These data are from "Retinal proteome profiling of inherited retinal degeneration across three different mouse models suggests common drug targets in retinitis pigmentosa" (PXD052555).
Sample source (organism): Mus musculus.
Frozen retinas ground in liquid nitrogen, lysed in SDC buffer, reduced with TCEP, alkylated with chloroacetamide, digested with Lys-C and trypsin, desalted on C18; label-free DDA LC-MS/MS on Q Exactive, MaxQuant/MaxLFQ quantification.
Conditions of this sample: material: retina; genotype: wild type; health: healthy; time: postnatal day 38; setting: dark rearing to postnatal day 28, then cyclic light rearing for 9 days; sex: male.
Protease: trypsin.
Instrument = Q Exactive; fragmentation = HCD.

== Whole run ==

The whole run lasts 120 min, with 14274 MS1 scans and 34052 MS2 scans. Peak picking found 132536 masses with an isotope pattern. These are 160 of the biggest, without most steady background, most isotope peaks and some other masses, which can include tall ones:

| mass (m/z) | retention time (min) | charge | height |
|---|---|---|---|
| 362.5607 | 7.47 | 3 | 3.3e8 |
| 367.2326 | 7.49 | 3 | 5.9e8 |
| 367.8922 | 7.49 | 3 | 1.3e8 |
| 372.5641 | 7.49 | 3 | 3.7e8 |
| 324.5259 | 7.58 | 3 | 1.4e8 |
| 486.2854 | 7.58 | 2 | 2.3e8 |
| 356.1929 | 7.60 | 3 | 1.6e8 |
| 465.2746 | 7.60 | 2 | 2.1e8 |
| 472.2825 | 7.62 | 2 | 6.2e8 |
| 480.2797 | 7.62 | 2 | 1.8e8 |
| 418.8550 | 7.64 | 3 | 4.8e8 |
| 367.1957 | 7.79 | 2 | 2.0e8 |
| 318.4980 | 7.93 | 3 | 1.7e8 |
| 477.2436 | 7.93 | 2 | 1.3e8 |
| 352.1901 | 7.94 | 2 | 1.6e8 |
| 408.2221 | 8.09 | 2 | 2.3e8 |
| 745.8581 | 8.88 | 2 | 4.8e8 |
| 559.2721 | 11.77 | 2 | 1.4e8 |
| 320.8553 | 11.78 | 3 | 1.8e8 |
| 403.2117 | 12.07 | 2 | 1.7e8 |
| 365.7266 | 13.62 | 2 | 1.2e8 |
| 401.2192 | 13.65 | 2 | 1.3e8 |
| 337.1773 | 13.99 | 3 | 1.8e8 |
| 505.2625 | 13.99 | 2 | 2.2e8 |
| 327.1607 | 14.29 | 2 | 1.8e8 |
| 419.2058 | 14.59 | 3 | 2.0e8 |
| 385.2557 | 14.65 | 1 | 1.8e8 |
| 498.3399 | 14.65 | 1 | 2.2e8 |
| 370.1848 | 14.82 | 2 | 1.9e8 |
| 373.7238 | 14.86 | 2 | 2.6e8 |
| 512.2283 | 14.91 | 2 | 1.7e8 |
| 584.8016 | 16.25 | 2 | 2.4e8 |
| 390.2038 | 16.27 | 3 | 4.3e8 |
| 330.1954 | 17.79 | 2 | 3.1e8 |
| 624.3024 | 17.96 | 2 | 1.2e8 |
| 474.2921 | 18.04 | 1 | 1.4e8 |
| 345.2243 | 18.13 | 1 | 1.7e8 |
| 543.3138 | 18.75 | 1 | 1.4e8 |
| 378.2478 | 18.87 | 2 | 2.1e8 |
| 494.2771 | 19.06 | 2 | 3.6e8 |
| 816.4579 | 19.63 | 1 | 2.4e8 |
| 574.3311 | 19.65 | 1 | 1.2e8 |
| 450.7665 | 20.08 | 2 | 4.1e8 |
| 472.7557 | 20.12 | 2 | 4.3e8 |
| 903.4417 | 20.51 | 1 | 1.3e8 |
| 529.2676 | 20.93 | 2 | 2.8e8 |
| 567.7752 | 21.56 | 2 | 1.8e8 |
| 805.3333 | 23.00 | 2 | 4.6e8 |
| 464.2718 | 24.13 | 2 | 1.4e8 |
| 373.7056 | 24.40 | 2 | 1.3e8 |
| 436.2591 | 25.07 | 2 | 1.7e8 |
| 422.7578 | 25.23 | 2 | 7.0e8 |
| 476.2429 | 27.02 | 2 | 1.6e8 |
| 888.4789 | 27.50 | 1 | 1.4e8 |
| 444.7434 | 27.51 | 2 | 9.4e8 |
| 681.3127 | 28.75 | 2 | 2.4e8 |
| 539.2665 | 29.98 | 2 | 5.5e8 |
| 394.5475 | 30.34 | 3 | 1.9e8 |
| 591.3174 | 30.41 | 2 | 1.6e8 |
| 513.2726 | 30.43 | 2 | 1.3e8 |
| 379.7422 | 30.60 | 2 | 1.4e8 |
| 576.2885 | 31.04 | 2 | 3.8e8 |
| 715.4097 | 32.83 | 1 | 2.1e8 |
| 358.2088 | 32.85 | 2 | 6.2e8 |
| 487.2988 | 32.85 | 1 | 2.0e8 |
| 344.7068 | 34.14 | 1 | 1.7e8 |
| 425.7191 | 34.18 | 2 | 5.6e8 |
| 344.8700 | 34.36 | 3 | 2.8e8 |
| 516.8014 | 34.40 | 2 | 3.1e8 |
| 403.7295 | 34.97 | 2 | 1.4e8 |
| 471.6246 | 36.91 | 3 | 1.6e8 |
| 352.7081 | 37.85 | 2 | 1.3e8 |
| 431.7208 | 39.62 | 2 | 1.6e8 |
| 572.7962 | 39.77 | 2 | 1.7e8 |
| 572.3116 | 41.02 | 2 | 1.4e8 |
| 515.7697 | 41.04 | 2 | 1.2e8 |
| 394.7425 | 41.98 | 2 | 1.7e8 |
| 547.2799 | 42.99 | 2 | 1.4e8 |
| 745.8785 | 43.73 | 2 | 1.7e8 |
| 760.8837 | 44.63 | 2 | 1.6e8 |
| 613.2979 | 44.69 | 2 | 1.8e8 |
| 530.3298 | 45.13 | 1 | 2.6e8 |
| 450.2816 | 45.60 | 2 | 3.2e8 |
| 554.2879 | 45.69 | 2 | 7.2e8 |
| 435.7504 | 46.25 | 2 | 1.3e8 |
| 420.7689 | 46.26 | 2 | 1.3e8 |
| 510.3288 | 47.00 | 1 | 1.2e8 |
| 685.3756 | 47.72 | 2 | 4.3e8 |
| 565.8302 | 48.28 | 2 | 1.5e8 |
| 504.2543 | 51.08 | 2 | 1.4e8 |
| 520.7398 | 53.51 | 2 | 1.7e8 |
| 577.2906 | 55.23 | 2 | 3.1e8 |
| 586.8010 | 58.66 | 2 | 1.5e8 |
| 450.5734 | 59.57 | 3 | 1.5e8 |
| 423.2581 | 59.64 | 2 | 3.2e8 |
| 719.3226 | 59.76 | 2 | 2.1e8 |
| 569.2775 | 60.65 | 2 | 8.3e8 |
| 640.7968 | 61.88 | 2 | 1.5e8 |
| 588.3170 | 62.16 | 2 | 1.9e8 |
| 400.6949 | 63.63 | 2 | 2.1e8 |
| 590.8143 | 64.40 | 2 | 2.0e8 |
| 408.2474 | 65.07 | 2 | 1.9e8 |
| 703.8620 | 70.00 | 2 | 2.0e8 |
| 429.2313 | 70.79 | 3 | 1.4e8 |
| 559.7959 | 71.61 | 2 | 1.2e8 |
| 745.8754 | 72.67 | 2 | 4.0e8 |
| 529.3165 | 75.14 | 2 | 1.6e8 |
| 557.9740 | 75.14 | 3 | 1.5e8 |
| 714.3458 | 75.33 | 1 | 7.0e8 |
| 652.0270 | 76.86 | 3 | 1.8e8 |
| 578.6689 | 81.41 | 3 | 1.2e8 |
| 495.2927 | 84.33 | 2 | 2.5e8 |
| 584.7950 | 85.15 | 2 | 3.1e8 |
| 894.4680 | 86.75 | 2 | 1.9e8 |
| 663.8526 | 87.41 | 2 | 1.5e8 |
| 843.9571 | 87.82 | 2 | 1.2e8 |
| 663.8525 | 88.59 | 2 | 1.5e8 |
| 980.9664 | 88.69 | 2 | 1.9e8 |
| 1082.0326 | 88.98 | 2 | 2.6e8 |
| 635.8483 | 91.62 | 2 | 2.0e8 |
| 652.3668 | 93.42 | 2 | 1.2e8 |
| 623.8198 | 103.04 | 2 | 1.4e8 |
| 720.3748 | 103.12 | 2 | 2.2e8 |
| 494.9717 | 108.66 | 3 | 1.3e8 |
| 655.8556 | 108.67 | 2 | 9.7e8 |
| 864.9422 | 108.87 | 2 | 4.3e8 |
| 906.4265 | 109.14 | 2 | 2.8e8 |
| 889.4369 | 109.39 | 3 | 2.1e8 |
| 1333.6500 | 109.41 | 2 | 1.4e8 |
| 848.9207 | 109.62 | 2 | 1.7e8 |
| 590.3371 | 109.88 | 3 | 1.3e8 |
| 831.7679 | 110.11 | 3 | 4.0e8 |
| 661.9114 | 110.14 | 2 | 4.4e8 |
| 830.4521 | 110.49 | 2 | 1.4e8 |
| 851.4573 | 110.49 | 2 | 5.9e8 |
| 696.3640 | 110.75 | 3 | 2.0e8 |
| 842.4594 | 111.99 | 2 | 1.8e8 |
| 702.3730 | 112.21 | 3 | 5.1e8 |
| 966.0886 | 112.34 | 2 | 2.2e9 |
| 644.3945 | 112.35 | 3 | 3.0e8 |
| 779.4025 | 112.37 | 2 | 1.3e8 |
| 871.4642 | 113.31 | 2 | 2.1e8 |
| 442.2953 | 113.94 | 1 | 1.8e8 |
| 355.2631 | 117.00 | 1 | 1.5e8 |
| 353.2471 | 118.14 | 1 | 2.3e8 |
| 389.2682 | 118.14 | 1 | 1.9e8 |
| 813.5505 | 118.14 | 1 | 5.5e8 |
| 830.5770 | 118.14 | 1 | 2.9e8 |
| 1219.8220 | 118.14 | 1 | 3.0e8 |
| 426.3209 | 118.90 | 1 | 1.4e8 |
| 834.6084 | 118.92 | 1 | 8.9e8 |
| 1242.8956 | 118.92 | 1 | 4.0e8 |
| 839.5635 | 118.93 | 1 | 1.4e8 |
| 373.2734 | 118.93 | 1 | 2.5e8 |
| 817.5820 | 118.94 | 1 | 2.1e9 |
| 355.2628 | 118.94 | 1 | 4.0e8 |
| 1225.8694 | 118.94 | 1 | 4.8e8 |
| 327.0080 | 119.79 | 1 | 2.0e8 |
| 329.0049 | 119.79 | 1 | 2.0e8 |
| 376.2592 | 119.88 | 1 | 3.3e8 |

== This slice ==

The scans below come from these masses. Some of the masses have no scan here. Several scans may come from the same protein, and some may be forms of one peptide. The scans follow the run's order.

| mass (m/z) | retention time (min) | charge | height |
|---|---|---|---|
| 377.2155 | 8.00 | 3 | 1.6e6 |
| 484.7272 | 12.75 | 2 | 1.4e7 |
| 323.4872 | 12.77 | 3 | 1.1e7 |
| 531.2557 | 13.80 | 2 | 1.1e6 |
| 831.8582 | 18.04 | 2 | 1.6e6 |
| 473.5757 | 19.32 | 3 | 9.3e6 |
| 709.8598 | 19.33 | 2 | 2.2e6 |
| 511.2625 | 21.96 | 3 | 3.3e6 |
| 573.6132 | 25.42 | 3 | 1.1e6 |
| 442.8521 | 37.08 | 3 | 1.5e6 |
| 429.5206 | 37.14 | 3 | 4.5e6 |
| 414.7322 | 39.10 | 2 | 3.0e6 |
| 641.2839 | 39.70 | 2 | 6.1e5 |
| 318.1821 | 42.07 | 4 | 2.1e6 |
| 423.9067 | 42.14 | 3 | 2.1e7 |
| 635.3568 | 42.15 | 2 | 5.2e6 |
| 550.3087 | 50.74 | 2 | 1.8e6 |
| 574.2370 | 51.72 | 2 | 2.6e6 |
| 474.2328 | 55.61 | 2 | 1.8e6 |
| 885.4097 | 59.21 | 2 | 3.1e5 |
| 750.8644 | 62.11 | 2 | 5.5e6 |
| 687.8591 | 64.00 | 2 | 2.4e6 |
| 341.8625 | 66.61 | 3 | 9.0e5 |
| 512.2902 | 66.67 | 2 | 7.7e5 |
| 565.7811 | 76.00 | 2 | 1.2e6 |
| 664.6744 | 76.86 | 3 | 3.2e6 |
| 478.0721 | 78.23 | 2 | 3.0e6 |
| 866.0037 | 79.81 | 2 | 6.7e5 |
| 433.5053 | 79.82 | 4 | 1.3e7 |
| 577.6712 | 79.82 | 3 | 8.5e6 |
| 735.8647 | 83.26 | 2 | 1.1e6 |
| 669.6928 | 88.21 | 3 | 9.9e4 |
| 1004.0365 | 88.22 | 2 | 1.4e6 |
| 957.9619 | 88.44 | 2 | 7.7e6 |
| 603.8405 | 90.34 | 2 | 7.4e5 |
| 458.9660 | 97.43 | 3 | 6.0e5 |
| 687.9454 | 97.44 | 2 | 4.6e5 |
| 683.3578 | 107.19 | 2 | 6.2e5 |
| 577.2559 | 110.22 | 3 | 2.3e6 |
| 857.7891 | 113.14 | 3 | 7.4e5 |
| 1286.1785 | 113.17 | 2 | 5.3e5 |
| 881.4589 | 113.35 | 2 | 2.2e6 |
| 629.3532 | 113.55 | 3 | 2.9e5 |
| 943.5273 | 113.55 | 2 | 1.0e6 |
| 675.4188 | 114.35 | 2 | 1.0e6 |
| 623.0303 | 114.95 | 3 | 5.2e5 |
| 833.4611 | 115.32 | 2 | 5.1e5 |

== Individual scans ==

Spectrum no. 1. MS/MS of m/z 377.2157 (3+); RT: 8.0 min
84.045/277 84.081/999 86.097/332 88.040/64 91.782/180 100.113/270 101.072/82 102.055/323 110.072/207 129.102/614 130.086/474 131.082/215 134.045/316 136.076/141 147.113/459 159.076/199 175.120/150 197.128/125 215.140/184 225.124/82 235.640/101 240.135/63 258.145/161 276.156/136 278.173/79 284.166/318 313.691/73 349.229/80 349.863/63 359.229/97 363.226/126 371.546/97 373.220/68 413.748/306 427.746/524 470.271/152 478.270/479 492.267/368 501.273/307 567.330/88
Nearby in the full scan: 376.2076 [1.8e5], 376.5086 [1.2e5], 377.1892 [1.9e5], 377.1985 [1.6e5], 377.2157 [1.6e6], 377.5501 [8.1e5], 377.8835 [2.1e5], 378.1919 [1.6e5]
Sequences that fit:
1. RIERAVEEK 99%
Source protein: Gamma-enolase (Eno2, P17183)
Explained peaks: immonium E-H2O = 84.045, immonium K-NH3 = 84.081, immonium L/I = 86.097, immonium E = 102.055, y1-H2O = 129.102, y1-NH3 = 130.086, y1 = 147.113, y2-H2O = 258.145, y2 = 276.156, b4(2+) = 278.173, b5(2+) = 313.691, b6(2+) = 363.226, b7(2+) = 427.746, internal IERA = 470.271, y8-H2O(2+) = 478.270, b8(2+) = 492.267

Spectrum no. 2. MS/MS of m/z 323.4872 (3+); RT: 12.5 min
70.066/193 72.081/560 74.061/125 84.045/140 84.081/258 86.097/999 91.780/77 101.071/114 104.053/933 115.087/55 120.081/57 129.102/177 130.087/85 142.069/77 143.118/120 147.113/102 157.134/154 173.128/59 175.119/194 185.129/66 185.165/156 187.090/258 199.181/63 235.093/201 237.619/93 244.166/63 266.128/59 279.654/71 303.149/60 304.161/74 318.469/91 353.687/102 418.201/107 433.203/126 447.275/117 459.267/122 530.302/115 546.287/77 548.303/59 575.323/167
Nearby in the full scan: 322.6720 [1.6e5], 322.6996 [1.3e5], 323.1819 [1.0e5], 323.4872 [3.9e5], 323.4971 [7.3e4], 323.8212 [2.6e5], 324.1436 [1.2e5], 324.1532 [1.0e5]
Sequences that fit:
1. MMMQSGRK 98%
Source protein: ADP/ATP translocase 1 (Slc25a4, P48962) (or a close relative)
Explained peaks: y1(2+) = 74.061, immonium Q-NH3 = 84.045, immonium K-NH3 = 84.081, immonium Q = 101.071, immonium M = 104.053, y1-H2O = 129.102, y1-NH3 = 130.087, y1 = 147.113, a2 = 235.093, y5-NH3(2+) = 279.654, y6(2+) = 353.687, y4 = 447.275, y5 = 575.323

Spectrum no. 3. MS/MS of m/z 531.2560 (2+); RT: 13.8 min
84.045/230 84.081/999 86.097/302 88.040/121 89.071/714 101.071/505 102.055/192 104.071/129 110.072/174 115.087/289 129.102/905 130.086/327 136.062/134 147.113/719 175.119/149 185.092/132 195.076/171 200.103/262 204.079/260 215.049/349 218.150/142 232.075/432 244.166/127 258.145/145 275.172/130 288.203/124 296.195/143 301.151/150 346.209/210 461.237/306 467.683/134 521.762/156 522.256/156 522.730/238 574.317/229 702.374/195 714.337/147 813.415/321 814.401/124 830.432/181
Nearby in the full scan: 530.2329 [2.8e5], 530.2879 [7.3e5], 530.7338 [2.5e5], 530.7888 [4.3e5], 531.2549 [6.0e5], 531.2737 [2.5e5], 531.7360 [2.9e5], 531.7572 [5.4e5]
Sequences that fit:
1. AC[Carbamidomethyl]QQLDAQK 99%
Source protein: G patch domain-containing protein 11 (Gpatch11, Q3UFS4)
Explained peaks: immonium Q-NH3 = 84.045, immonium K-NH3 = 84.081, immonium L/I = 86.097, immonium D = 88.040, immonium Q = 101.071, y1-H2O = 129.102, y1-NH3 = 130.086, y1 = 147.113, a2 = 204.079, b2 = 232.075, y2-NH3 = 258.145, y2 = 275.172, y3 = 346.209, y4 = 461.237, precursor-H2O(2+) = 522.256, y5 = 574.317, y6 = 702.374, y7-NH3 = 813.415, y7 = 830.432

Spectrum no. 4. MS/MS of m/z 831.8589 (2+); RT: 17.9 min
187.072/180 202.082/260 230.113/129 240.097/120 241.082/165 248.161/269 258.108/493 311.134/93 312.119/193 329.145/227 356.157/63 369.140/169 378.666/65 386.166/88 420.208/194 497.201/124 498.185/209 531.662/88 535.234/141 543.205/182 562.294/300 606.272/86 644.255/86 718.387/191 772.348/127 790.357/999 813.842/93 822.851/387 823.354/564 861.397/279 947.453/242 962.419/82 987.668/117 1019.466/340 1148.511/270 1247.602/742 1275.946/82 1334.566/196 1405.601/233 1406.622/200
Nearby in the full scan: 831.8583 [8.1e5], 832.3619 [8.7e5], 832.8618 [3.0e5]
Sequences that fit:
1. QEAGEEGTAPSAN[Deamidated]GDTK 99%
Source protein: High mobility group nucleosome-binding domain-containing protein 3 (Hmgn3, Q9DCB1)
Explained peaks: internal GE = 187.072, a2 = 230.113, b2-H2O = 240.097, b2-NH3 = 241.082, y2 = 248.161, b2 = 258.108, b3-H2O = 311.134, b3-NH3 = 312.119, b3 = 329.145, b4-NH3 = 369.140, b4 = 386.166, y4 = 420.208, b5-H2O = 497.201, b5-NH3 = 498.185, y5 = 535.234, internal PSAN[Deamidated]GD = 543.205, y6 = 606.272, b6 = 644.255, y8-H2O = 772.348, y8 = 790.357, precursor-H2O(2+) = 822.851, precursor-NH3(2+) = 823.354, y9 = 861.397, y11 = 1019.466, y12 = 1148.511, y14 = 1334.566, y15 = 1405.601

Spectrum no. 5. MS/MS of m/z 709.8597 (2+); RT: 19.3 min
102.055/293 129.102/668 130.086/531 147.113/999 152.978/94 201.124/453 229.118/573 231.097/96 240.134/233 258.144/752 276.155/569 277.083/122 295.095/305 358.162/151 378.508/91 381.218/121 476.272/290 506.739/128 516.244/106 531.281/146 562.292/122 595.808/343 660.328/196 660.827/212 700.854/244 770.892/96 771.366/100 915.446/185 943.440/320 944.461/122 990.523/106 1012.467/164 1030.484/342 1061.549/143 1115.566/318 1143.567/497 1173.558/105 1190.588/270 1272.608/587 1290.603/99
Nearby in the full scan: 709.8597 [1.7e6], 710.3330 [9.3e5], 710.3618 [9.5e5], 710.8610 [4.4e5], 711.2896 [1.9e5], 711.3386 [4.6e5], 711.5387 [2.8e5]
Sequences that fit:
1. VEEAQRTESIEK 99%
Source protein: High mobility group nucleosome-binding domain-containing protein 3 (Hmgn3, Q9DCB1)
Explained peaks: immonium E = 102.055, y1-H2O = 129.102, y1-NH3 = 130.086, y1 = 147.113, a2 = 201.124, b2 = 229.118, internal TE = 231.097, y2-H2O = 258.144, y2 = 276.155, b3 = 358.162, y4 = 476.272, b9-H2O(2+) = 506.739, y9(2+) = 531.281, y10(2+) = 595.808, y11(2+) = 660.328, y11(2+) M+1 = 660.827, precursor-H2O(2+) = 700.854, b8 = 943.440, y8 = 990.523, b9-H2O = 1012.467, b9 = 1030.484, y9 = 1061.549, a10 = 1115.566, b10 = 1143.567, y10-NH3 = 1173.558, y10 = 1190.588, b11 = 1272.608

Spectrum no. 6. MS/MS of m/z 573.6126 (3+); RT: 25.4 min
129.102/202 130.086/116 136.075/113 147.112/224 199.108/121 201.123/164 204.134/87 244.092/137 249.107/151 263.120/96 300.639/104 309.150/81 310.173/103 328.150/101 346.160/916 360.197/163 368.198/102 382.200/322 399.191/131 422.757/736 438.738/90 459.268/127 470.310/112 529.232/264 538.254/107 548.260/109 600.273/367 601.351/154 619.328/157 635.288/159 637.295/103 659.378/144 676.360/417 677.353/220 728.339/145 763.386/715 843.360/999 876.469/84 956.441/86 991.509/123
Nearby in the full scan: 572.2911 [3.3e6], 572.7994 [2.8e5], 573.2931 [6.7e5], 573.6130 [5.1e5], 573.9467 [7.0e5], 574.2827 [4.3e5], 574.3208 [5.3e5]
Sequences that fit:
1. RNEEAQDLSGGMQRK 99%
Source protein: Retinal-specific phospholipid-transporting ATPase ABCA4 (Abca4, O35600)
Explained peaks: y1-H2O = 129.102, y1-NH3 = 130.086, y1 = 147.112, internal LS = 201.123, internal NE = 244.092, b5(2+) = 300.639, y5(2+) = 310.173, y7(2+) = 382.200, y8(2+) = 438.738, b4 = 529.232, b5 = 600.273, y5 = 619.328, y6 = 676.360, b6 = 728.339, y7 = 763.386, b7 = 843.360, y8 = 876.469, b8 = 956.441, y9 = 991.509

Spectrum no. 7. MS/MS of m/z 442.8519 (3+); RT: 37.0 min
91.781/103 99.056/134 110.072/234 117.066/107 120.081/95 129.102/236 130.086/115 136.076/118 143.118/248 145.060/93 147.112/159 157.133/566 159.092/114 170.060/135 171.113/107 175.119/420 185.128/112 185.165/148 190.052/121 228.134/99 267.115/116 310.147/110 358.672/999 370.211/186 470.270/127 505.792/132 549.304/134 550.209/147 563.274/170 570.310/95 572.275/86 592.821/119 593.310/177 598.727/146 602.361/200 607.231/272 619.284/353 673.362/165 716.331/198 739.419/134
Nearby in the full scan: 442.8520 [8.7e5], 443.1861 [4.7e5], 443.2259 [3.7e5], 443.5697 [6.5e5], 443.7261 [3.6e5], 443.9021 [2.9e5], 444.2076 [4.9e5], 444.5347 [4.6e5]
Sequences that fit: no peptide assigned

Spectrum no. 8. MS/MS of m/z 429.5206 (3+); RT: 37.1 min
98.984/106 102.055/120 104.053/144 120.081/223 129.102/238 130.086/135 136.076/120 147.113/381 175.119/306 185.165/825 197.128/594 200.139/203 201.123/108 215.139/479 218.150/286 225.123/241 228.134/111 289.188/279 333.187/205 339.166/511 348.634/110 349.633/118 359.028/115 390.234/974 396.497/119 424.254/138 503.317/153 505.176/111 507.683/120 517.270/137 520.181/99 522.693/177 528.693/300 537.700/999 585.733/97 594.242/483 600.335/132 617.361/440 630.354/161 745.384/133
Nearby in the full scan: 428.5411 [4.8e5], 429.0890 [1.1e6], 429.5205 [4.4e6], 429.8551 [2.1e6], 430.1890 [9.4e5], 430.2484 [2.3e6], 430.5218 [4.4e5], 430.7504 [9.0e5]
Sequences that fit:
1. VIGSGC[Carbamidomethyl]NLDSAR, carrying a calcium ion in place of two protons (+37.947 Da) at an undetermined site 40%
Source protein: L-lactate dehydrogenase A chain (Ldha, P06151) (or a close relative), if the peptide is right
Explained peaks: y1 = 175.119, a2 = 185.165, y3 = 333.187, y6-NH3(2+) = 348.634, y11(3+) = 396.497, y10-H2O(2+) = 528.693, y10(2+) = 537.700, y11-NH3(2+) = 585.733, y11(2+) = 594.242

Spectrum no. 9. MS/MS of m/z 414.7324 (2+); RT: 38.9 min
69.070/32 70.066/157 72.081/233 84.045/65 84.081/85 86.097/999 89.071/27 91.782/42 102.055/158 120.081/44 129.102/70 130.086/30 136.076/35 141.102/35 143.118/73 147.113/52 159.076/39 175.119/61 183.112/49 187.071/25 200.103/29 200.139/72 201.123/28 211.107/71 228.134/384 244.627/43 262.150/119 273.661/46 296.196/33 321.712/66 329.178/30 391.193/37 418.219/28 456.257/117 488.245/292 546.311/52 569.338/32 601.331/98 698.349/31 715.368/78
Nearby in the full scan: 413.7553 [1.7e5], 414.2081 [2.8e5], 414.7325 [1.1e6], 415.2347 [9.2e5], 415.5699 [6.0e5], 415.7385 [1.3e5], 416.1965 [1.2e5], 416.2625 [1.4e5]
Sequences that fit:
1. INLPESR 99%
Source protein: Cone-rod homeobox protein (Crx, O54751) (or a close relative)
Explained peaks: immonium P = 70.066, immonium E-H2O = 84.045, immonium L/I = 86.097, immonium E = 102.055, y1 = 175.119, a2 = 200.139, b2-NH3 = 211.107, b2 = 228.134, y4(2+) = 244.627, y2 = 262.150, y3 = 391.193, y4 = 488.245, y5 = 601.331, y6-NH3 = 698.349, y6 = 715.368

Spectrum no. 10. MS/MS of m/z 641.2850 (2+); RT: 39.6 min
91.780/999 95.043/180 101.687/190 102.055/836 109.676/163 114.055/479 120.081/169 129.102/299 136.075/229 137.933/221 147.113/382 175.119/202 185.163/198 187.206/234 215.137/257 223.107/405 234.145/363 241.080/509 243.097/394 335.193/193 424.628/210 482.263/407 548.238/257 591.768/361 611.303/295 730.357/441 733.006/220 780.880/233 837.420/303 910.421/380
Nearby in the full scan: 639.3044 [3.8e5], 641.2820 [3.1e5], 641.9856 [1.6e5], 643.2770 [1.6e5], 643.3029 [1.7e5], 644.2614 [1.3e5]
Sequences that fit:
1. [Acetyl]-AEEGNQEFTSK 99%
Source protein: Swi5-dependent recombination DNA repair protein 1 homolog (Sfr1, Q8BP27)
Explained peaks: immonium E = 102.055, b1 = 114.055, immonium F = 120.081, y1-H2O = 129.102, y1 = 147.113, y2 = 234.145, b2 = 243.097, y3 = 335.193, y4 = 482.263, y5 = 611.303, y8 = 910.421

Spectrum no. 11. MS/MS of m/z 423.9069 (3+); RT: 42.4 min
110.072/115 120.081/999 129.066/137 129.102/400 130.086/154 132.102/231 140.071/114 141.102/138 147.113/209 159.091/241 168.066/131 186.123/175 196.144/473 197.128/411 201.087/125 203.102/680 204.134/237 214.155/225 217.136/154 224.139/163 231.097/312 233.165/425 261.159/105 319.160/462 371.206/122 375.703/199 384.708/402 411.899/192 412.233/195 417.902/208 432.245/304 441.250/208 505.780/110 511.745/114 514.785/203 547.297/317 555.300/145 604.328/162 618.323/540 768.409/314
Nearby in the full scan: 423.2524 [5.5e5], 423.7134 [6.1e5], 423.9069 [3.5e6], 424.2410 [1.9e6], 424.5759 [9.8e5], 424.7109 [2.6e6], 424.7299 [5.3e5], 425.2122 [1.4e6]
Sequences that fit:
1. QIFLGGVDRHK 99%
Source protein: ADP/ATP translocase 1 (Slc25a4, P48962)
Explained peaks: immonium H = 110.072, immonium F = 120.081, y1-H2O = 129.102, y1-NH3 = 130.086, y1 = 147.113, a2 = 214.155, b2-H2O = 224.139, b3-H2O = 371.206, y7-H2O(2+) = 375.703, y7(2+) = 384.708, precursor-H2O(3+) = 417.902, y8-H2O(2+) = 432.245, y8(2+) = 441.250, y9-H2O(2+) = 505.780, y9(2+) = 514.785, y4 = 555.300, y7 = 768.409

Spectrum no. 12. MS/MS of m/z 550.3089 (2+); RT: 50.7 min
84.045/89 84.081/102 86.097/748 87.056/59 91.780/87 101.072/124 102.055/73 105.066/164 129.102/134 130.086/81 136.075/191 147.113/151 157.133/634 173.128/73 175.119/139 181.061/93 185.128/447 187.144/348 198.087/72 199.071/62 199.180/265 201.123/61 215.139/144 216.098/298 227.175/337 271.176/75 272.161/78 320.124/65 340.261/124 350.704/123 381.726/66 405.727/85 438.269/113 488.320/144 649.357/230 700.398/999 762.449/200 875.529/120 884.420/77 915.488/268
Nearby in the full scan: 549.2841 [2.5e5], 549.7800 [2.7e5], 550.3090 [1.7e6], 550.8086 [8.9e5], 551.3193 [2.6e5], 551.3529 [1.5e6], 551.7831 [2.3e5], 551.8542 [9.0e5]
Sequences that fit:
1. ALSQPDTVLR 99%
Source protein: Ribonuclease inhibitor (Rnh1, Q91VI7)
Explained peaks: immonium Q-NH3 = 84.045, immonium L/I = 86.097, immonium Q = 101.072, a2 = 157.133, internal LS-CO = 173.128, y1 = 175.119, b2 = 185.128, internal SQ-H2O = 198.087, internal LS = 201.123, internal SQ = 216.098, y2-NH3 = 271.176, b3 = 272.161, y6(2+) = 350.704, y7-H2O(2+) = 405.727, y4 = 488.320, y6 = 700.398, y8 = 915.488

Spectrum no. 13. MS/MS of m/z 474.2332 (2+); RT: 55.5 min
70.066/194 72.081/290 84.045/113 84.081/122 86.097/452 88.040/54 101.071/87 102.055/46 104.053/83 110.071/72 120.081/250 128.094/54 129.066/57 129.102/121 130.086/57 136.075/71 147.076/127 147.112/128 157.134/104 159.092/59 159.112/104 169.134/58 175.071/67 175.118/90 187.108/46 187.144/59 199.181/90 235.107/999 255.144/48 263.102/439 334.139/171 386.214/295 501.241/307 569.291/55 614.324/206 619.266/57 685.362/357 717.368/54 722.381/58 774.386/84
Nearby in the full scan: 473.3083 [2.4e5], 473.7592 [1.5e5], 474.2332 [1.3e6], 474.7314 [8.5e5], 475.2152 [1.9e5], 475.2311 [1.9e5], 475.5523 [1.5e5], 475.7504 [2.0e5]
Sequences that fit:
1. DFALDGGPR 99%
Source protein: Retinal guanylyl cyclase 1 (Gucy2e, P52785)
Explained peaks: immonium P = 70.066, immonium L/I = 86.097, a1 = 88.040, immonium F = 120.081, y1 = 175.118, a2 = 235.107, y2-NH3 = 255.144, b2 = 263.102, b3 = 334.139, y4 = 386.214, y5 = 501.241, y6 = 614.324, b6 = 619.266, y7 = 685.362

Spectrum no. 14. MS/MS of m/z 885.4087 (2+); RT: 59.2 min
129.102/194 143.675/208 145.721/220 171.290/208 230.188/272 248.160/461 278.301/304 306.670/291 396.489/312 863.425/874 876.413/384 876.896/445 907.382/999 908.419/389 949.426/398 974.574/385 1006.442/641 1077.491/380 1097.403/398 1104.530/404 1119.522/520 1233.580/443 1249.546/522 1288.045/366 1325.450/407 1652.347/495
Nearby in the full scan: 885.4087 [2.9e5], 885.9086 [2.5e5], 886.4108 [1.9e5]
Sequences that fit:
1. GSSQREFN[Deamidated]GLGDC[Carbamidomethyl]LTK 75%
Source protein: ADP/ATP translocase 1 (Slc25a4, P48962), if the peptide is right
Explained peaks: y1-H2O = 129.102, y2 = 248.160, y8 = 863.425, precursor-H2O(2+) = 876.413, precursor-NH3(2+) = 876.896, b8 = 907.382, b10 = 1077.491, b12 = 1249.546

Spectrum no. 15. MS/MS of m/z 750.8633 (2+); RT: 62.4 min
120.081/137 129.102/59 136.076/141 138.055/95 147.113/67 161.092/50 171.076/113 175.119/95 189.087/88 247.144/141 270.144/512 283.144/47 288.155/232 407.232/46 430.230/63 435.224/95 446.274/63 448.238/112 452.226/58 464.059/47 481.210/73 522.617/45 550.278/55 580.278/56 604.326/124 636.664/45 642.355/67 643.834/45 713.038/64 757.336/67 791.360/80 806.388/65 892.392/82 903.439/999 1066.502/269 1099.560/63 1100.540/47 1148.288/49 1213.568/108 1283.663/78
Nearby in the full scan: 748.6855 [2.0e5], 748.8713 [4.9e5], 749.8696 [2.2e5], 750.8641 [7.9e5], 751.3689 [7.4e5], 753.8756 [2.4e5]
Sequences that fit:
1. STVFYPSDGVATEK 99%
Source protein: Transketolase (Tkt, P40142)
Explained peaks: immonium F = 120.081, y1-H2O = 129.102, immonium Y = 136.076, y1 = 147.113, a2 = 161.092, b2-H2O = 171.076, b2 = 189.087, internal VF = 247.144, b3-H2O = 270.144, b3 = 288.155, y4-H2O = 430.230, b4 = 435.224, y4 = 448.238, y9(2+) = 452.226, b5-H2O = 580.278, y6 = 604.326, y8 = 806.388, y9 = 903.439, y10 = 1066.502, y11 = 1213.568

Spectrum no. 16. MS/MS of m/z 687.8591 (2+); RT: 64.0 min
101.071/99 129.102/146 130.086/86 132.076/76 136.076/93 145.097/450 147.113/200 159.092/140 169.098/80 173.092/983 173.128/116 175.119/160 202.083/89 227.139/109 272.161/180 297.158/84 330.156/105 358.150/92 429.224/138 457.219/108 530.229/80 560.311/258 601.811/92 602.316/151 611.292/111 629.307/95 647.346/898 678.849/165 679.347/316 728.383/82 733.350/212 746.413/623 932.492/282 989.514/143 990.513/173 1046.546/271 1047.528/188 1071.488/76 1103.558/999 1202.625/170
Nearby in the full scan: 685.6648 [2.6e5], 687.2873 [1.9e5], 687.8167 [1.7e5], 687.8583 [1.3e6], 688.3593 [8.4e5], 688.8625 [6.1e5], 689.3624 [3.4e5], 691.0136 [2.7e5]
Sequences that fit:
1. TAVGGGWVSGASVAR 99%
Source protein: Retinal guanylyl cyclase 1 (Gucy2e, P52785)
Explained peaks: a2 = 145.097, immonium W = 159.092, b2 = 173.092, y1 = 175.119, b3 = 272.161, internal GGGW = 358.150, y6 = 560.311, y13(2+) = 601.811, b7-H2O = 611.292, b7 = 629.307, y7 = 647.346, precursor-H2O(2+) = 678.849, precursor-NH3(2+) = 679.347, y8 = 746.413, y9 = 932.492, y10 = 989.514, y10 M+1 = 990.513, y11 = 1046.546, y12 = 1103.558, y13 = 1202.625

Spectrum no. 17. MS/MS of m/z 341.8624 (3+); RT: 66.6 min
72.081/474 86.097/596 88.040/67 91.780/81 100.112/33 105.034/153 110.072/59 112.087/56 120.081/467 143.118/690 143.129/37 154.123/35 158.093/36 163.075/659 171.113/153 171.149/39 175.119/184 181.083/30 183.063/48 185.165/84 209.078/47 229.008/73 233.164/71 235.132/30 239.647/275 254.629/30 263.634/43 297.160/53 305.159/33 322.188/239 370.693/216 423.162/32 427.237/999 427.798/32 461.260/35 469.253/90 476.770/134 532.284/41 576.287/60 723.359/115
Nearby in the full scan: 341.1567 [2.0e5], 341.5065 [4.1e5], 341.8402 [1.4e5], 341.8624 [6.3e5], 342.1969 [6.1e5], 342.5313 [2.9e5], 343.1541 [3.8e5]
Sequences that fit:
1. AVIFDRFR 99%
Source protein: Prohibitin 1 (Phb1, P67778)
Explained peaks: immonium V = 72.081, immonium L/I = 86.097, immonium D = 88.040, immonium R-NH3 = 112.087, immonium F = 120.081, a2 = 143.118, y1-NH3 = 158.093, b2 = 171.113, y1 = 175.119, y3(2+) = 239.647, y4(2+) = 297.160, y2-NH3 = 305.159, y2 = 322.188, y5(2+) = 370.693, y6(2+) = 427.237, y3-NH3 = 461.260, y7(2+) = 476.770, internal IFDR = 532.284, y4-NH3 = 576.287, y5-NH3 = 723.359

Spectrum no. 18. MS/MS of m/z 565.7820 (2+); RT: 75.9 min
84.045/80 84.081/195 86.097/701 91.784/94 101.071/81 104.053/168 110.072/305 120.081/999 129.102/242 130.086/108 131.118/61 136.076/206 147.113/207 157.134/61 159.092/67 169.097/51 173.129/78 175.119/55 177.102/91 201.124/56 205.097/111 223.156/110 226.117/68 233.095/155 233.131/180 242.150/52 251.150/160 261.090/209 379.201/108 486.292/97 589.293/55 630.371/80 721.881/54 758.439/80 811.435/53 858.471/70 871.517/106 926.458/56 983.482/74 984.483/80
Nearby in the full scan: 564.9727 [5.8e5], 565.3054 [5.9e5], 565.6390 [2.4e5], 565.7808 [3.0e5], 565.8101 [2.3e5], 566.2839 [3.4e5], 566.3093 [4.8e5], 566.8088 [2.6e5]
Sequences that fit:
1. FGDGYIVTMK 99%
Source protein: Retinal-specific phospholipid-transporting ATPase ABCA4 (Abca4, O35600)
Explained peaks: immonium K-NH3 = 84.081, immonium L/I = 86.097, immonium M = 104.053, immonium F = 120.081, y1-H2O = 129.102, y1-NH3 = 130.086, immonium Y = 136.076, y1 = 147.113, internal VT-CO = 173.129, a2 = 177.102, internal VT = 201.124, b2 = 205.097, internal TM = 233.095, y3 = 379.201, y7 = 811.435, y8 = 926.458, y9 = 983.482, y9 M+1 = 984.483

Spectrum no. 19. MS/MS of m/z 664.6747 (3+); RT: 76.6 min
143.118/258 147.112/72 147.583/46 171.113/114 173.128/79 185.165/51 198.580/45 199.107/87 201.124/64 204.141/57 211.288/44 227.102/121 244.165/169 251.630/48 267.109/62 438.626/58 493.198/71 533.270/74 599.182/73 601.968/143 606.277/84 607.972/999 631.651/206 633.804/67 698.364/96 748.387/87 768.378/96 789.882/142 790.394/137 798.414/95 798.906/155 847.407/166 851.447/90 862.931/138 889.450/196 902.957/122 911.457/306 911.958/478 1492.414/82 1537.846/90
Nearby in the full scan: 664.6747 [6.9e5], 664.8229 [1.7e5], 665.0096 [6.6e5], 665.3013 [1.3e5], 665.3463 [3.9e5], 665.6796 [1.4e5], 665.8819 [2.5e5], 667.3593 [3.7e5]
Sequences that fit:
1. VAPEEHPVLLTEAPLNPK + a calcium ion in place of two protons (+37.947 Da) (site open) 40%
Source protein: Actin, cytoplasmic 2 (Actg1, P63260) (or a close relative), if the peptide is right
Explained peaks: a2 = 143.118, y1 = 147.112, b2 = 171.113, y2 = 244.165, y16(3+) = 607.972, y17(3+) = 631.651, y14(2+) = 798.414, y15(2+) = 862.931, y16(2+) = 911.457, y16(2+) M+1 = 911.958

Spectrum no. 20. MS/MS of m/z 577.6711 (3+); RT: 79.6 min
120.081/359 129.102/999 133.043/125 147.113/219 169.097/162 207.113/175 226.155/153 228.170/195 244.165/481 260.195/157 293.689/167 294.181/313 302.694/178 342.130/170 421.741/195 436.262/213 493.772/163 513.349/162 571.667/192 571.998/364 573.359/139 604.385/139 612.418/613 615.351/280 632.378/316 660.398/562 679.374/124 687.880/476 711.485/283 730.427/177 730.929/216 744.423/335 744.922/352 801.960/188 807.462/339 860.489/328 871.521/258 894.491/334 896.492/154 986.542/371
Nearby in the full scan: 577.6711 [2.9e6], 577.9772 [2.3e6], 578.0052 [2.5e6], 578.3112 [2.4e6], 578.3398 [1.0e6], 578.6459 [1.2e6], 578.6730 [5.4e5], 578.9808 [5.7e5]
Sequences that fit:
1. QYK[Trimethyl]GIIDC[Carbamidomethyl]VVRIPK 85%
Source protein: ADP/ATP translocase 1 (Slc25a4, P48962) (or a close relative)
Explained peaks: y1-H2O = 129.102, immonium C(cam) = 133.043, y1 = 147.113, y2-H2O = 226.155, internal K[Trimethyl]G = 228.170, y2 = 244.165, b7-H2O(2+) = 421.741, y7(2+) = 436.262, y8(2+) = 493.772, y4 = 513.349, precursor-H2O(3+) = 571.667, precursor-NH3(3+) = 571.998, y5 = 612.418, b5-NH3 = 615.351, b5 = 632.378, b11-NH3(2+) = 679.374, b11(2+) = 687.880, y6 = 711.485, b12(2+) = 744.423, b12(2+) M+1 = 744.922, b7 = 860.489, y7 = 871.521, y8 = 986.542

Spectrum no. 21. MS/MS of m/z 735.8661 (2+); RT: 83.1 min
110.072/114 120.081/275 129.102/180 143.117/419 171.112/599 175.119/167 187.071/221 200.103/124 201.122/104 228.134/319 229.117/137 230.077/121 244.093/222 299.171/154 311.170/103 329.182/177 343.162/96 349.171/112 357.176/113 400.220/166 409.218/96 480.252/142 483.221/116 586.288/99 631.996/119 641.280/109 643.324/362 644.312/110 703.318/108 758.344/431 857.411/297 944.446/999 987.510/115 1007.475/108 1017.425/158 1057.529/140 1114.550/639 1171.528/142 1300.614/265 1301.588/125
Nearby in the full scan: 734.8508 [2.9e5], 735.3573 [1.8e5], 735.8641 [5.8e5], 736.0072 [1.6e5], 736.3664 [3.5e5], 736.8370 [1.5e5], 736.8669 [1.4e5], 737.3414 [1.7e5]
Sequences that fit:
1. VAGEGLSVDYAFSR 99%
Source protein: AP-3 complex subunit beta-2 (Ap3b2, Q9JME5)
Explained peaks: immonium F = 120.081, a2 = 143.117, b2 = 171.112, y1 = 175.119, internal GE = 187.071, internal LS = 201.122, b3 = 228.134, internal GEG = 244.093, a4 = 329.182, b4 = 357.176, y3 = 409.218, y4 = 480.252, y5 = 643.324, y6 = 758.344, y7 = 857.411, y8 = 944.446, y9 = 1057.529, y10 = 1114.550, y12 = 1300.614

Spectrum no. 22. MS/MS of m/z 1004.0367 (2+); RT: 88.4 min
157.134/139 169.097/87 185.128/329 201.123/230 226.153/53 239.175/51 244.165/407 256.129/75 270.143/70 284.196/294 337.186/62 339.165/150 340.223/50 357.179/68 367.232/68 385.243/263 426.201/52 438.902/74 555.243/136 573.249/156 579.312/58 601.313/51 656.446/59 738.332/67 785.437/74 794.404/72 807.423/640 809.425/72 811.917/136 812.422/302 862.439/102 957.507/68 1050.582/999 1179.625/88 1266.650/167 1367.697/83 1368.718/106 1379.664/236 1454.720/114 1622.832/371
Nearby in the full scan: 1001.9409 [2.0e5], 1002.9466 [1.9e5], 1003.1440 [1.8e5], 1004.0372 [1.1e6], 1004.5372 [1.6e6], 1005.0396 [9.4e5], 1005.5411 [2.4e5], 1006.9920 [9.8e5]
Sequences that fit:
1. ALVTPASTSEPPAALELDPK 99%
Source protein: Receptor expression-enhancing protein 6 (Reep6, Q9JM62)
Explained peaks: a2 = 157.134, internal PA = 169.097, b2 = 185.128, internal VT = 201.123, y2-H2O = 226.153, y2 = 244.165, internal PAS = 256.129, internal TPA = 270.143, b3 = 284.196, internal PPAA = 337.186, internal TPAS = 357.179, b4-H2O = 367.232, b4 = 385.243, internal PASTSE = 573.249, internal PPAALE = 579.312, y5 = 601.313, y7 = 785.437, y16(2+) = 811.917, y17(2+) = 862.439, y10 = 1050.582, y11 = 1179.625, y12 = 1266.650, y13 = 1367.697, y14 = 1454.720, y16 = 1622.832

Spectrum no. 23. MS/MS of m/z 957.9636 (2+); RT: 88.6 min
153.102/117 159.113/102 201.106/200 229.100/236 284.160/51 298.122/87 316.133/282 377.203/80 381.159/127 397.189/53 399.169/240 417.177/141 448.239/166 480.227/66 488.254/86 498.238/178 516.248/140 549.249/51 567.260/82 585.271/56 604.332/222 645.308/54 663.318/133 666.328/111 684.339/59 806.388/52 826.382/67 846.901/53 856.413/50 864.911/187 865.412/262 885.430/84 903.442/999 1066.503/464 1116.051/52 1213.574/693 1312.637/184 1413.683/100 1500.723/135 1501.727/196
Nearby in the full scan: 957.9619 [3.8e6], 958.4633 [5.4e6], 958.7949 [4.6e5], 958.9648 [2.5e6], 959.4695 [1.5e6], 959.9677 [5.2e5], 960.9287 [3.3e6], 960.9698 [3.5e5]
Compared with scan 15, the neutral mass is about 414.20 Da heavier. The peaks in common include that scan's y4, y6, y8, y9, y10 and y11.
Sequences that fit:
1. SVPMSTVFYPSDGVATEK 99%
Source protein: Transketolase (Tkt, P40142)
Explained peaks: a2 = 159.113, internal PM-CO = 201.106, internal PM = 229.100, b3 = 284.160, internal PMS-H2O = 298.122, internal PMS = 316.133, y3 = 377.203, b4-H2O = 397.189, internal PMST = 417.177, y4 = 448.239, internal PMSTV = 516.248, b6-H2O = 585.271, y6 = 604.332, internal PMSTVF = 663.318, b7-H2O = 684.339, y8 = 806.388, y16(2+) = 864.911, y16(2+) M+1 = 865.412, y9-H2O = 885.430, y9 = 903.442, y10 = 1066.503, y11 = 1213.574, y12 = 1312.637, y13 = 1413.683, y14 = 1500.723, y14 M+1 = 1501.727

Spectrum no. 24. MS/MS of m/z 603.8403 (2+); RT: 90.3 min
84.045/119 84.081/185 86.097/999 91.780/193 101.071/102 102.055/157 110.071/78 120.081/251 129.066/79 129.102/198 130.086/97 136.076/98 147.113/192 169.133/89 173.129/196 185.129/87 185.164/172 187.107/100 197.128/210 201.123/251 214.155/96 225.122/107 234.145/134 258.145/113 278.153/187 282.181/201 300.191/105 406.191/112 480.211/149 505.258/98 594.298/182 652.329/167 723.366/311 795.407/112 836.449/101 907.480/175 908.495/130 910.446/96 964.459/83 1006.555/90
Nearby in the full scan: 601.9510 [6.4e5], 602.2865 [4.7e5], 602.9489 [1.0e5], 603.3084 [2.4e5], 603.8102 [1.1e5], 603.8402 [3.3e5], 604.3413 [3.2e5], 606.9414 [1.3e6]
Sequences that fit:
1. LSVAIAFVGDSK 99%
Source protein: Retinal-specific phospholipid-transporting ATPase ABCA4 (Abca4, O35600)
Explained peaks: immonium K-NH3 = 84.081, immonium L/I = 86.097, immonium F = 120.081, y1-H2O = 129.102, y1-NH3 = 130.086, y1 = 147.113, a2 = 173.129, internal AI = 185.129, internal SV = 187.107, b2 = 201.123, y2 = 234.145, internal SVA = 258.145, b3-H2O = 282.181, b3 = 300.191, y4 = 406.191, y5 = 505.258, y6 = 652.329, y7 = 723.366, y8 = 836.449, y9 = 907.480, y10 = 1006.555

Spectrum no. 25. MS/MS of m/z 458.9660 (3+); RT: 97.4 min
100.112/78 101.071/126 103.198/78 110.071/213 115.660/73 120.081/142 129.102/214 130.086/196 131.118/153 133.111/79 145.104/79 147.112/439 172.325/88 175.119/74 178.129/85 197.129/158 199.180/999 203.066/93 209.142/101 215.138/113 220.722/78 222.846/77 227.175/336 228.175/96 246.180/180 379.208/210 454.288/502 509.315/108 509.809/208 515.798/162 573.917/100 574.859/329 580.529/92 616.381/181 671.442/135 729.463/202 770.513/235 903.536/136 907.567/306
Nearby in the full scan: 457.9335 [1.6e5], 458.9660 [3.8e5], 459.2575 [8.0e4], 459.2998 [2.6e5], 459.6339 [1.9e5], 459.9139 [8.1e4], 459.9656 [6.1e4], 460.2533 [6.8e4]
Sequences that fit:
1. LILQHVQALLVK 99%
Source protein: Retinal-specific phospholipid-transporting ATPase ABCA4 (Abca4, O35600)
Explained peaks: immonium Q = 101.071, immonium H = 110.071, y1-H2O = 129.102, y1-NH3 = 130.086, y1 = 147.112, a2 = 199.180, b2 = 227.175, y2 = 246.180, internal LQH = 379.208, y8(2+) = 454.288, y9-NH3(2+) = 509.809, y10(2+) = 574.859, y6 = 671.442, y7 = 770.513, b8 = 903.536, y8 = 907.567

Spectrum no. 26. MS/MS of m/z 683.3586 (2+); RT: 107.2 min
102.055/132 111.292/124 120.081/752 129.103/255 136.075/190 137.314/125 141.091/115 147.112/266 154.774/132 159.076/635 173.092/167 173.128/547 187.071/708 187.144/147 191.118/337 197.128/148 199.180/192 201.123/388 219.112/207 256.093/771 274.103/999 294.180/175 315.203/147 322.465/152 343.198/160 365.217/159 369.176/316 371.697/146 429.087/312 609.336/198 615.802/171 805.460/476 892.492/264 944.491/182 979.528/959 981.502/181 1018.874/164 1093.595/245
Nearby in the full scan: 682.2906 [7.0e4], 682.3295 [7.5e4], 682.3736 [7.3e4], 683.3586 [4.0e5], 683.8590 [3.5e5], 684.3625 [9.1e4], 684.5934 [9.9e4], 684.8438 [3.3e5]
Sequences that fit:
1. DASLSSPVMLAFK 99%
Source protein: Translin-associated protein X (Tsnax, Q9QZE7)
Explained peaks: immonium F = 120.081, y1-H2O = 129.103, y1 = 147.112, a2 = 159.076, internal SL-CO = 173.128, b2 = 187.071, internal AF-CO = 191.118, internal PV = 197.128, internal SL = 201.123, internal AF = 219.112, b3-H2O = 256.093, b3 = 274.103, y2 = 294.180, y3 = 365.217, b4-H2O = 369.176, y5 = 609.336, y7 = 805.460, y8 = 892.492, y9 = 979.528

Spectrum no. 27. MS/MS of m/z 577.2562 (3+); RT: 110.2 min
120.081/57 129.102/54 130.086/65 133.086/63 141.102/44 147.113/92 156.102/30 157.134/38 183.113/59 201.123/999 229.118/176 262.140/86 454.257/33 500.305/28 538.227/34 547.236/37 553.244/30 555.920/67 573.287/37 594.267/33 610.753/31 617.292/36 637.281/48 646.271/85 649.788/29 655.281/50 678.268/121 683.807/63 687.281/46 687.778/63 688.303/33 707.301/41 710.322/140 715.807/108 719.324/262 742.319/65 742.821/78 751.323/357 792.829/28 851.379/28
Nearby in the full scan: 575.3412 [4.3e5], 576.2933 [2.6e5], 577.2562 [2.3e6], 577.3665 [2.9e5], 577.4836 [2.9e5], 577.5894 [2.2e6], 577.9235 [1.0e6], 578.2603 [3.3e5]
Sequences that fit:
1. DLADELALVDVM[Oxidation]EDK with a calcium ion in place of two protons (+37.947 Da); the site is not settled 40%
Source protein: L-lactate dehydrogenase A chain (Ldha, P06151), if the peptide is right
Explained peaks: y1-H2O = 129.102, y1-NH3 = 130.086, y1 = 147.113, a2 = 201.123, b2 = 229.118, y2 = 262.140, precursor-CH4SO(3+) = 555.920, y5-CH4SO = 573.287, y5 = 637.281, y12-CH4SO(2+) = 683.807, y12(2+) = 715.807, y13-CH4SO(2+) = 719.324, y13-H2O(2+) = 742.319, y13-H2O(2+) M+1 = 742.821, y13(2+) = 751.323

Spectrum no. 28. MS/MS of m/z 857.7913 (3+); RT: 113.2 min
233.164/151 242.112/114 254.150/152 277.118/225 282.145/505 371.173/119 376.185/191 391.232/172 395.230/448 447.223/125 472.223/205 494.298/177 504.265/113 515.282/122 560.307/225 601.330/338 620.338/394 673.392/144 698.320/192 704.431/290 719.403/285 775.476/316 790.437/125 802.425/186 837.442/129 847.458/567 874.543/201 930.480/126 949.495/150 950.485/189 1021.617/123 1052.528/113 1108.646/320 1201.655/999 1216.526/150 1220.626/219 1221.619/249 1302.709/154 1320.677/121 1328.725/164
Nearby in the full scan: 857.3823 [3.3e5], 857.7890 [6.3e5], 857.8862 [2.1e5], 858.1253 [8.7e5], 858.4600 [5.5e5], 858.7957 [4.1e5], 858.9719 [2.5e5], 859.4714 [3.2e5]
Sequences that fit:
1. FEVALLPEPC[Carbamidomethyl]LTPGSLGAVSSALSR 90%
Source protein: Retinal guanylyl cyclase 1 (Gucy2e, P52785)
Explained peaks: internal PGS = 242.112, b2 = 277.118, internal PC[Carbamidomethyl]L = 371.173, b3 = 376.185, b4 = 447.223, internal PC[Carbamidomethyl]LT = 472.223, y11-H2O(2+) = 515.282, b5 = 560.307, y13(2+) = 601.330, y6 = 620.338, b6 = 673.392, internal PEPC[Carbamidomethyl]LT = 698.320, y7 = 719.403, y8 = 790.437, y9 = 847.458, y13 = 1201.655, y14 = 1302.709

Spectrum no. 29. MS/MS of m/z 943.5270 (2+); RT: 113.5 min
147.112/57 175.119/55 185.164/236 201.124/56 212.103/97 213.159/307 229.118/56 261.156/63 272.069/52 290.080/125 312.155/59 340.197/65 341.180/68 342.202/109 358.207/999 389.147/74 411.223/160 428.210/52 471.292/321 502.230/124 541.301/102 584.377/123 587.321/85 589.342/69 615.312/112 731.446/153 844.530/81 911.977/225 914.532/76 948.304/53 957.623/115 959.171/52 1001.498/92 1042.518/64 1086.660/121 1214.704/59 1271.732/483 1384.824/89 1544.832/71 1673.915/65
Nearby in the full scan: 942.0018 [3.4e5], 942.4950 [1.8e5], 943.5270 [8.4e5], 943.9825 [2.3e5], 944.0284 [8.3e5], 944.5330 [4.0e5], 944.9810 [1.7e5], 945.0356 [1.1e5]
Sequences that fit:
1. LVEC[Carbamidomethyl]IGQELIFLLPNK 99%
Source protein: Retinal-specific phospholipid-transporting ATPase ABCA4 (Abca4, O35600)
Explained peaks: y1 = 147.112, a2 = 185.164, internal VE-CO = 201.124, internal PN = 212.103, b2 = 213.159, internal VE = 229.118, y2 = 261.156, internal EC[Carbamidomethyl]-H2O = 272.069, internal EC[Carbamidomethyl] = 290.080, y3-H2O = 340.197, y3-NH3 = 341.180, b3 = 342.202, y3 = 358.207, internal VEC[Carbamidomethyl] = 389.147, y4 = 471.292, b4 = 502.230, y5 = 584.377, a5 = 587.321, b5 = 615.312, y6 = 731.446, y7 = 844.530, y8 = 957.623, b9 = 1042.518, y9 = 1086.660, y10 = 1214.704, y11 = 1271.732, y12 = 1384.824, y13 = 1544.832, y14 = 1673.915

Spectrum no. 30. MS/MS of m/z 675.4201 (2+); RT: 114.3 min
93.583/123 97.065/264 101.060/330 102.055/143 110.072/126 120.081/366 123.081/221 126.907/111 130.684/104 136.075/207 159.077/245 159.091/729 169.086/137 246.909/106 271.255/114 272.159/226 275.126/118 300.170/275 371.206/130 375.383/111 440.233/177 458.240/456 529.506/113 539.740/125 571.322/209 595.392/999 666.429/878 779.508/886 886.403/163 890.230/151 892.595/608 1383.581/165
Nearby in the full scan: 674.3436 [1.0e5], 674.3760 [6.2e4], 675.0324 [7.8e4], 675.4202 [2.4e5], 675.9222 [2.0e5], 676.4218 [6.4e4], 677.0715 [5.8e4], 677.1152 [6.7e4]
Sequences that fit:
1. SALWLLAPPLLR 99%
Source protein: PSD-95 beta (Q6XVF6)
Explained peaks: b2 = 159.077, immonium W = 159.091, b3 = 272.159, internal LW = 300.170, internal ALW = 371.206, b4-H2O = 440.233, b4 = 458.240, b5 = 571.322, y5 = 595.392, y6 = 666.429, y7 = 779.508, y8 = 892.595

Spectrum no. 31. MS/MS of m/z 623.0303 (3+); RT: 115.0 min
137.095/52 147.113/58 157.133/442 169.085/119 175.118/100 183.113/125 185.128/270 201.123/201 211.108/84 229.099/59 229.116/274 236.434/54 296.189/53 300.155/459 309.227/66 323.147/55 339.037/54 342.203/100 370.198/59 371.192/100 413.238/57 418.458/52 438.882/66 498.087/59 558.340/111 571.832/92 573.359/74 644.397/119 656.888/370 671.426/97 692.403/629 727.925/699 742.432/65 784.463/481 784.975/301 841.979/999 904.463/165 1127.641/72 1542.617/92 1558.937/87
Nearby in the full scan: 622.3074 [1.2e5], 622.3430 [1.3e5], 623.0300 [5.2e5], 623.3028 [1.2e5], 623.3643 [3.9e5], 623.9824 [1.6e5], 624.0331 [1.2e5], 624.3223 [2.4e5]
Sequences that fit:
1. ALDLAAGITRDVLQALAR 99%
Source protein: Receptor expression-enhancing protein 6 (Reep6, Q9JM62)
Explained peaks: a2 = 157.133, y1 = 175.118, b2 = 185.128, internal LD-CO = 201.123, internal LD = 229.116, b3 = 300.155, internal LDL = 342.203, internal DLAA = 371.192, b4 = 413.238, y5 = 558.340, y10(2+) = 571.832, y12(2+) = 656.888, y6 = 671.426, y13(2+) = 692.403, y14(2+) = 727.925, y15(2+) = 784.463, y16(2+) = 841.979

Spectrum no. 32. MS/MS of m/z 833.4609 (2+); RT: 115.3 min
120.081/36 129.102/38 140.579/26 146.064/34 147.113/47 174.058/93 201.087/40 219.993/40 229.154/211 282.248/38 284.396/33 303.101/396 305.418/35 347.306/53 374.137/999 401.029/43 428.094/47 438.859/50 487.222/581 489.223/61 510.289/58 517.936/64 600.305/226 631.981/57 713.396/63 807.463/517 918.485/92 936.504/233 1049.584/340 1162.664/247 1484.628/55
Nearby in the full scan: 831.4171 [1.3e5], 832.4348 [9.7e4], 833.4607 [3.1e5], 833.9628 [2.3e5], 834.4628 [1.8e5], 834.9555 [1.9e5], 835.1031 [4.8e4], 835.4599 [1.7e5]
Sequences that fit: unassigned

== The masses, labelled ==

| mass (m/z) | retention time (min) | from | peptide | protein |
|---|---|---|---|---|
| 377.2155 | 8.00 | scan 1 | RIERAVEEK | Eno2 |
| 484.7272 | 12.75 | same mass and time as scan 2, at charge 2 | MMMQSGRK | Slc25a4 (or a close relative) |
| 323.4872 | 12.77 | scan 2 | MMMQSGRK | Slc25a4 (or a close relative) |
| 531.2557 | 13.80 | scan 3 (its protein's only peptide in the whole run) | AC[Carbamidomethyl]QQLDAQK | Gpatch11 (rests on one peptide) |
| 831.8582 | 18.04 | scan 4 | QEAGEEGTAPSAN[Deamidated]GDTK | Hmgn3 |
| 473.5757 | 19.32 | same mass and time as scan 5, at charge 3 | VEEAQRTESIEK | Hmgn3 |
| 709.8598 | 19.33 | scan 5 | VEEAQRTESIEK | Hmgn3 |
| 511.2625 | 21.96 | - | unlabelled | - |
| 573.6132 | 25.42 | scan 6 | RNEEAQDLSGGMQRK | Abca4 |
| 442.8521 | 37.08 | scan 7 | unlabelled | - |
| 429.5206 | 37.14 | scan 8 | VIGSGC[Carbamidomethyl]NLDSAR plus a calcium ion in place of two protons (+37.947 Da), site not determined (only a guess) | Ldha (or a close relative), if the peptide is right |
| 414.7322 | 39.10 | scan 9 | INLPESR | Crx (or a close relative) |
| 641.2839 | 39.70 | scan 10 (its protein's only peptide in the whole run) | [Acetyl]-AEEGNQEFTSK | Sfr1 (rests on one peptide) |
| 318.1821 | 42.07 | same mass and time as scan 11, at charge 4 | QIFLGGVDRHK | Slc25a4 |
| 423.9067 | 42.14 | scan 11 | QIFLGGVDRHK | Slc25a4 |
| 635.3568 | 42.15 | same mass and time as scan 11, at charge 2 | QIFLGGVDRHK | Slc25a4 |
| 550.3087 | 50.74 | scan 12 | ALSQPDTVLR | Rnh1 |
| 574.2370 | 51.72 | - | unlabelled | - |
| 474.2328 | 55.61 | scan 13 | DFALDGGPR | Gucy2e |
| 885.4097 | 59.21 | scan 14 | GSSQREFN[Deamidated]GLGDC[Carbamidomethyl]LTK (uncertain) | Slc25a4, if the peptide is right |
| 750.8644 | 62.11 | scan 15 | STVFYPSDGVATEK | Tkt |
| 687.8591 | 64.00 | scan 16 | TAVGGGWVSGASVAR | Gucy2e |
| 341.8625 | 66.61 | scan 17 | AVIFDRFR | Phb1 |
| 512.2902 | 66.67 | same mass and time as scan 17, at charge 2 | AVIFDRFR | Phb1 |
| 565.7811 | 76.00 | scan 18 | FGDGYIVTMK | Abca4 |
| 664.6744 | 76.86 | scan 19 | VAPEEHPVLLTEAPLNPK with a calcium ion in place of two protons (+37.947 Da); the site is not settled (only a guess) | Actg1 (or a close relative), if the peptide is right |
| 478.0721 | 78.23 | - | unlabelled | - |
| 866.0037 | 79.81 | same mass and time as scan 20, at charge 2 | QYK[Trimethyl]GIIDC[Carbamidomethyl]VVRIPK | Slc25a4 (or a close relative) |
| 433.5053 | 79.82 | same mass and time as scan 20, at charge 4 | QYK[Trimethyl]GIIDC[Carbamidomethyl]VVRIPK | Slc25a4 (or a close relative) |
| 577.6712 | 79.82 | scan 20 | QYK[Trimethyl]GIIDC[Carbamidomethyl]VVRIPK | Slc25a4 (or a close relative) |
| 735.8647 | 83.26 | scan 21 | VAGEGLSVDYAFSR | Ap3b2 |
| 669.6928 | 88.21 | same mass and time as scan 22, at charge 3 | ALVTPASTSEPPAALELDPK | Reep6 |
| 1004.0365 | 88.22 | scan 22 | ALVTPASTSEPPAALELDPK | Reep6 |
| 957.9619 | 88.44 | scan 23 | SVPMSTVFYPSDGVATEK | Tkt |
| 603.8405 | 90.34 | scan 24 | LSVAIAFVGDSK | Abca4 |
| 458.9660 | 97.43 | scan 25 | LILQHVQALLVK | Abca4 |
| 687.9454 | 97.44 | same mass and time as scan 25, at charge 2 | LILQHVQALLVK | Abca4 |
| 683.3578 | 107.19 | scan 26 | DASLSSPVMLAFK | Tsnax |
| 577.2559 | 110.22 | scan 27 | DLADELALVDVM[Oxidation]EDK with a calcium ion in place of two protons (+37.947 Da); the site is not settled (only a guess) | Ldha, if the peptide is right |
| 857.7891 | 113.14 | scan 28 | FEVALLPEPC[Carbamidomethyl]LTPGSLGAVSSALSR | Gucy2e |
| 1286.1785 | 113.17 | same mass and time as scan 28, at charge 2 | FEVALLPEPC[Carbamidomethyl]LTPGSLGAVSSALSR | Gucy2e |
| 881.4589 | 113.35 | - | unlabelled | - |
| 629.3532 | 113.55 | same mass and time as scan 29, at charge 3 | LVEC[Carbamidomethyl]IGQELIFLLPNK | Abca4 |
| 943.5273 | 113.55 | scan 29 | LVEC[Carbamidomethyl]IGQELIFLLPNK | Abca4 |
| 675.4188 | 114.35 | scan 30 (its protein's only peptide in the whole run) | SALWLLAPPLLR | PSD-95 beta (Q6XVF6) (rests on one peptide) |
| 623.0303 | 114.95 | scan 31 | ALDLAAGITRDVLQALAR | Reep6 |
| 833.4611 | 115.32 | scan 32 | unlabelled | - |

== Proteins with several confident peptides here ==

- Scans 2, 11 and 20: 3 peptides of ADP/ATP translocase 1 (Slc25a4, P48962). These scans cover residues 50-63, 97-107 and 238-245 of its 298 residues. 2 of the peptides could also come from a close relative. Scan 14 may belong here too.
- Scans 4 and 5: 2 peptides of High mobility group nucleosome-binding domain-containing protein 3 (Hmgn3, Q9DCB1). These scans cover residues 68-96 of its 99 residues.
- Scans 6, 18, 24, 25 and 29: 5 peptides of Retinal-specific phospholipid-transporting ATPase ABCA4 (Abca4, O35600). These scans cover residues 1055-1081, 1221-1236, 1349-1360 and 2160-2169 of its 2310 residues.
- Scans 13, 16 and 28: 3 peptides of Retinal guanylyl cyclase 1 (Gucy2e, P52785). These scans cover residues 90-123 and 369-383 of its 1108 residues.
- Scans 15 and 23: 2 peptides of Transketolase (Tkt, P40142). These scans cover residues 439-456 of its 623 residues.
- Scans 22 and 31: 2 peptides of Receptor expression-enhancing protein 6 (Reep6, Q9JM62). These scans cover residues 162-179 and 182-201 of its 201 residues.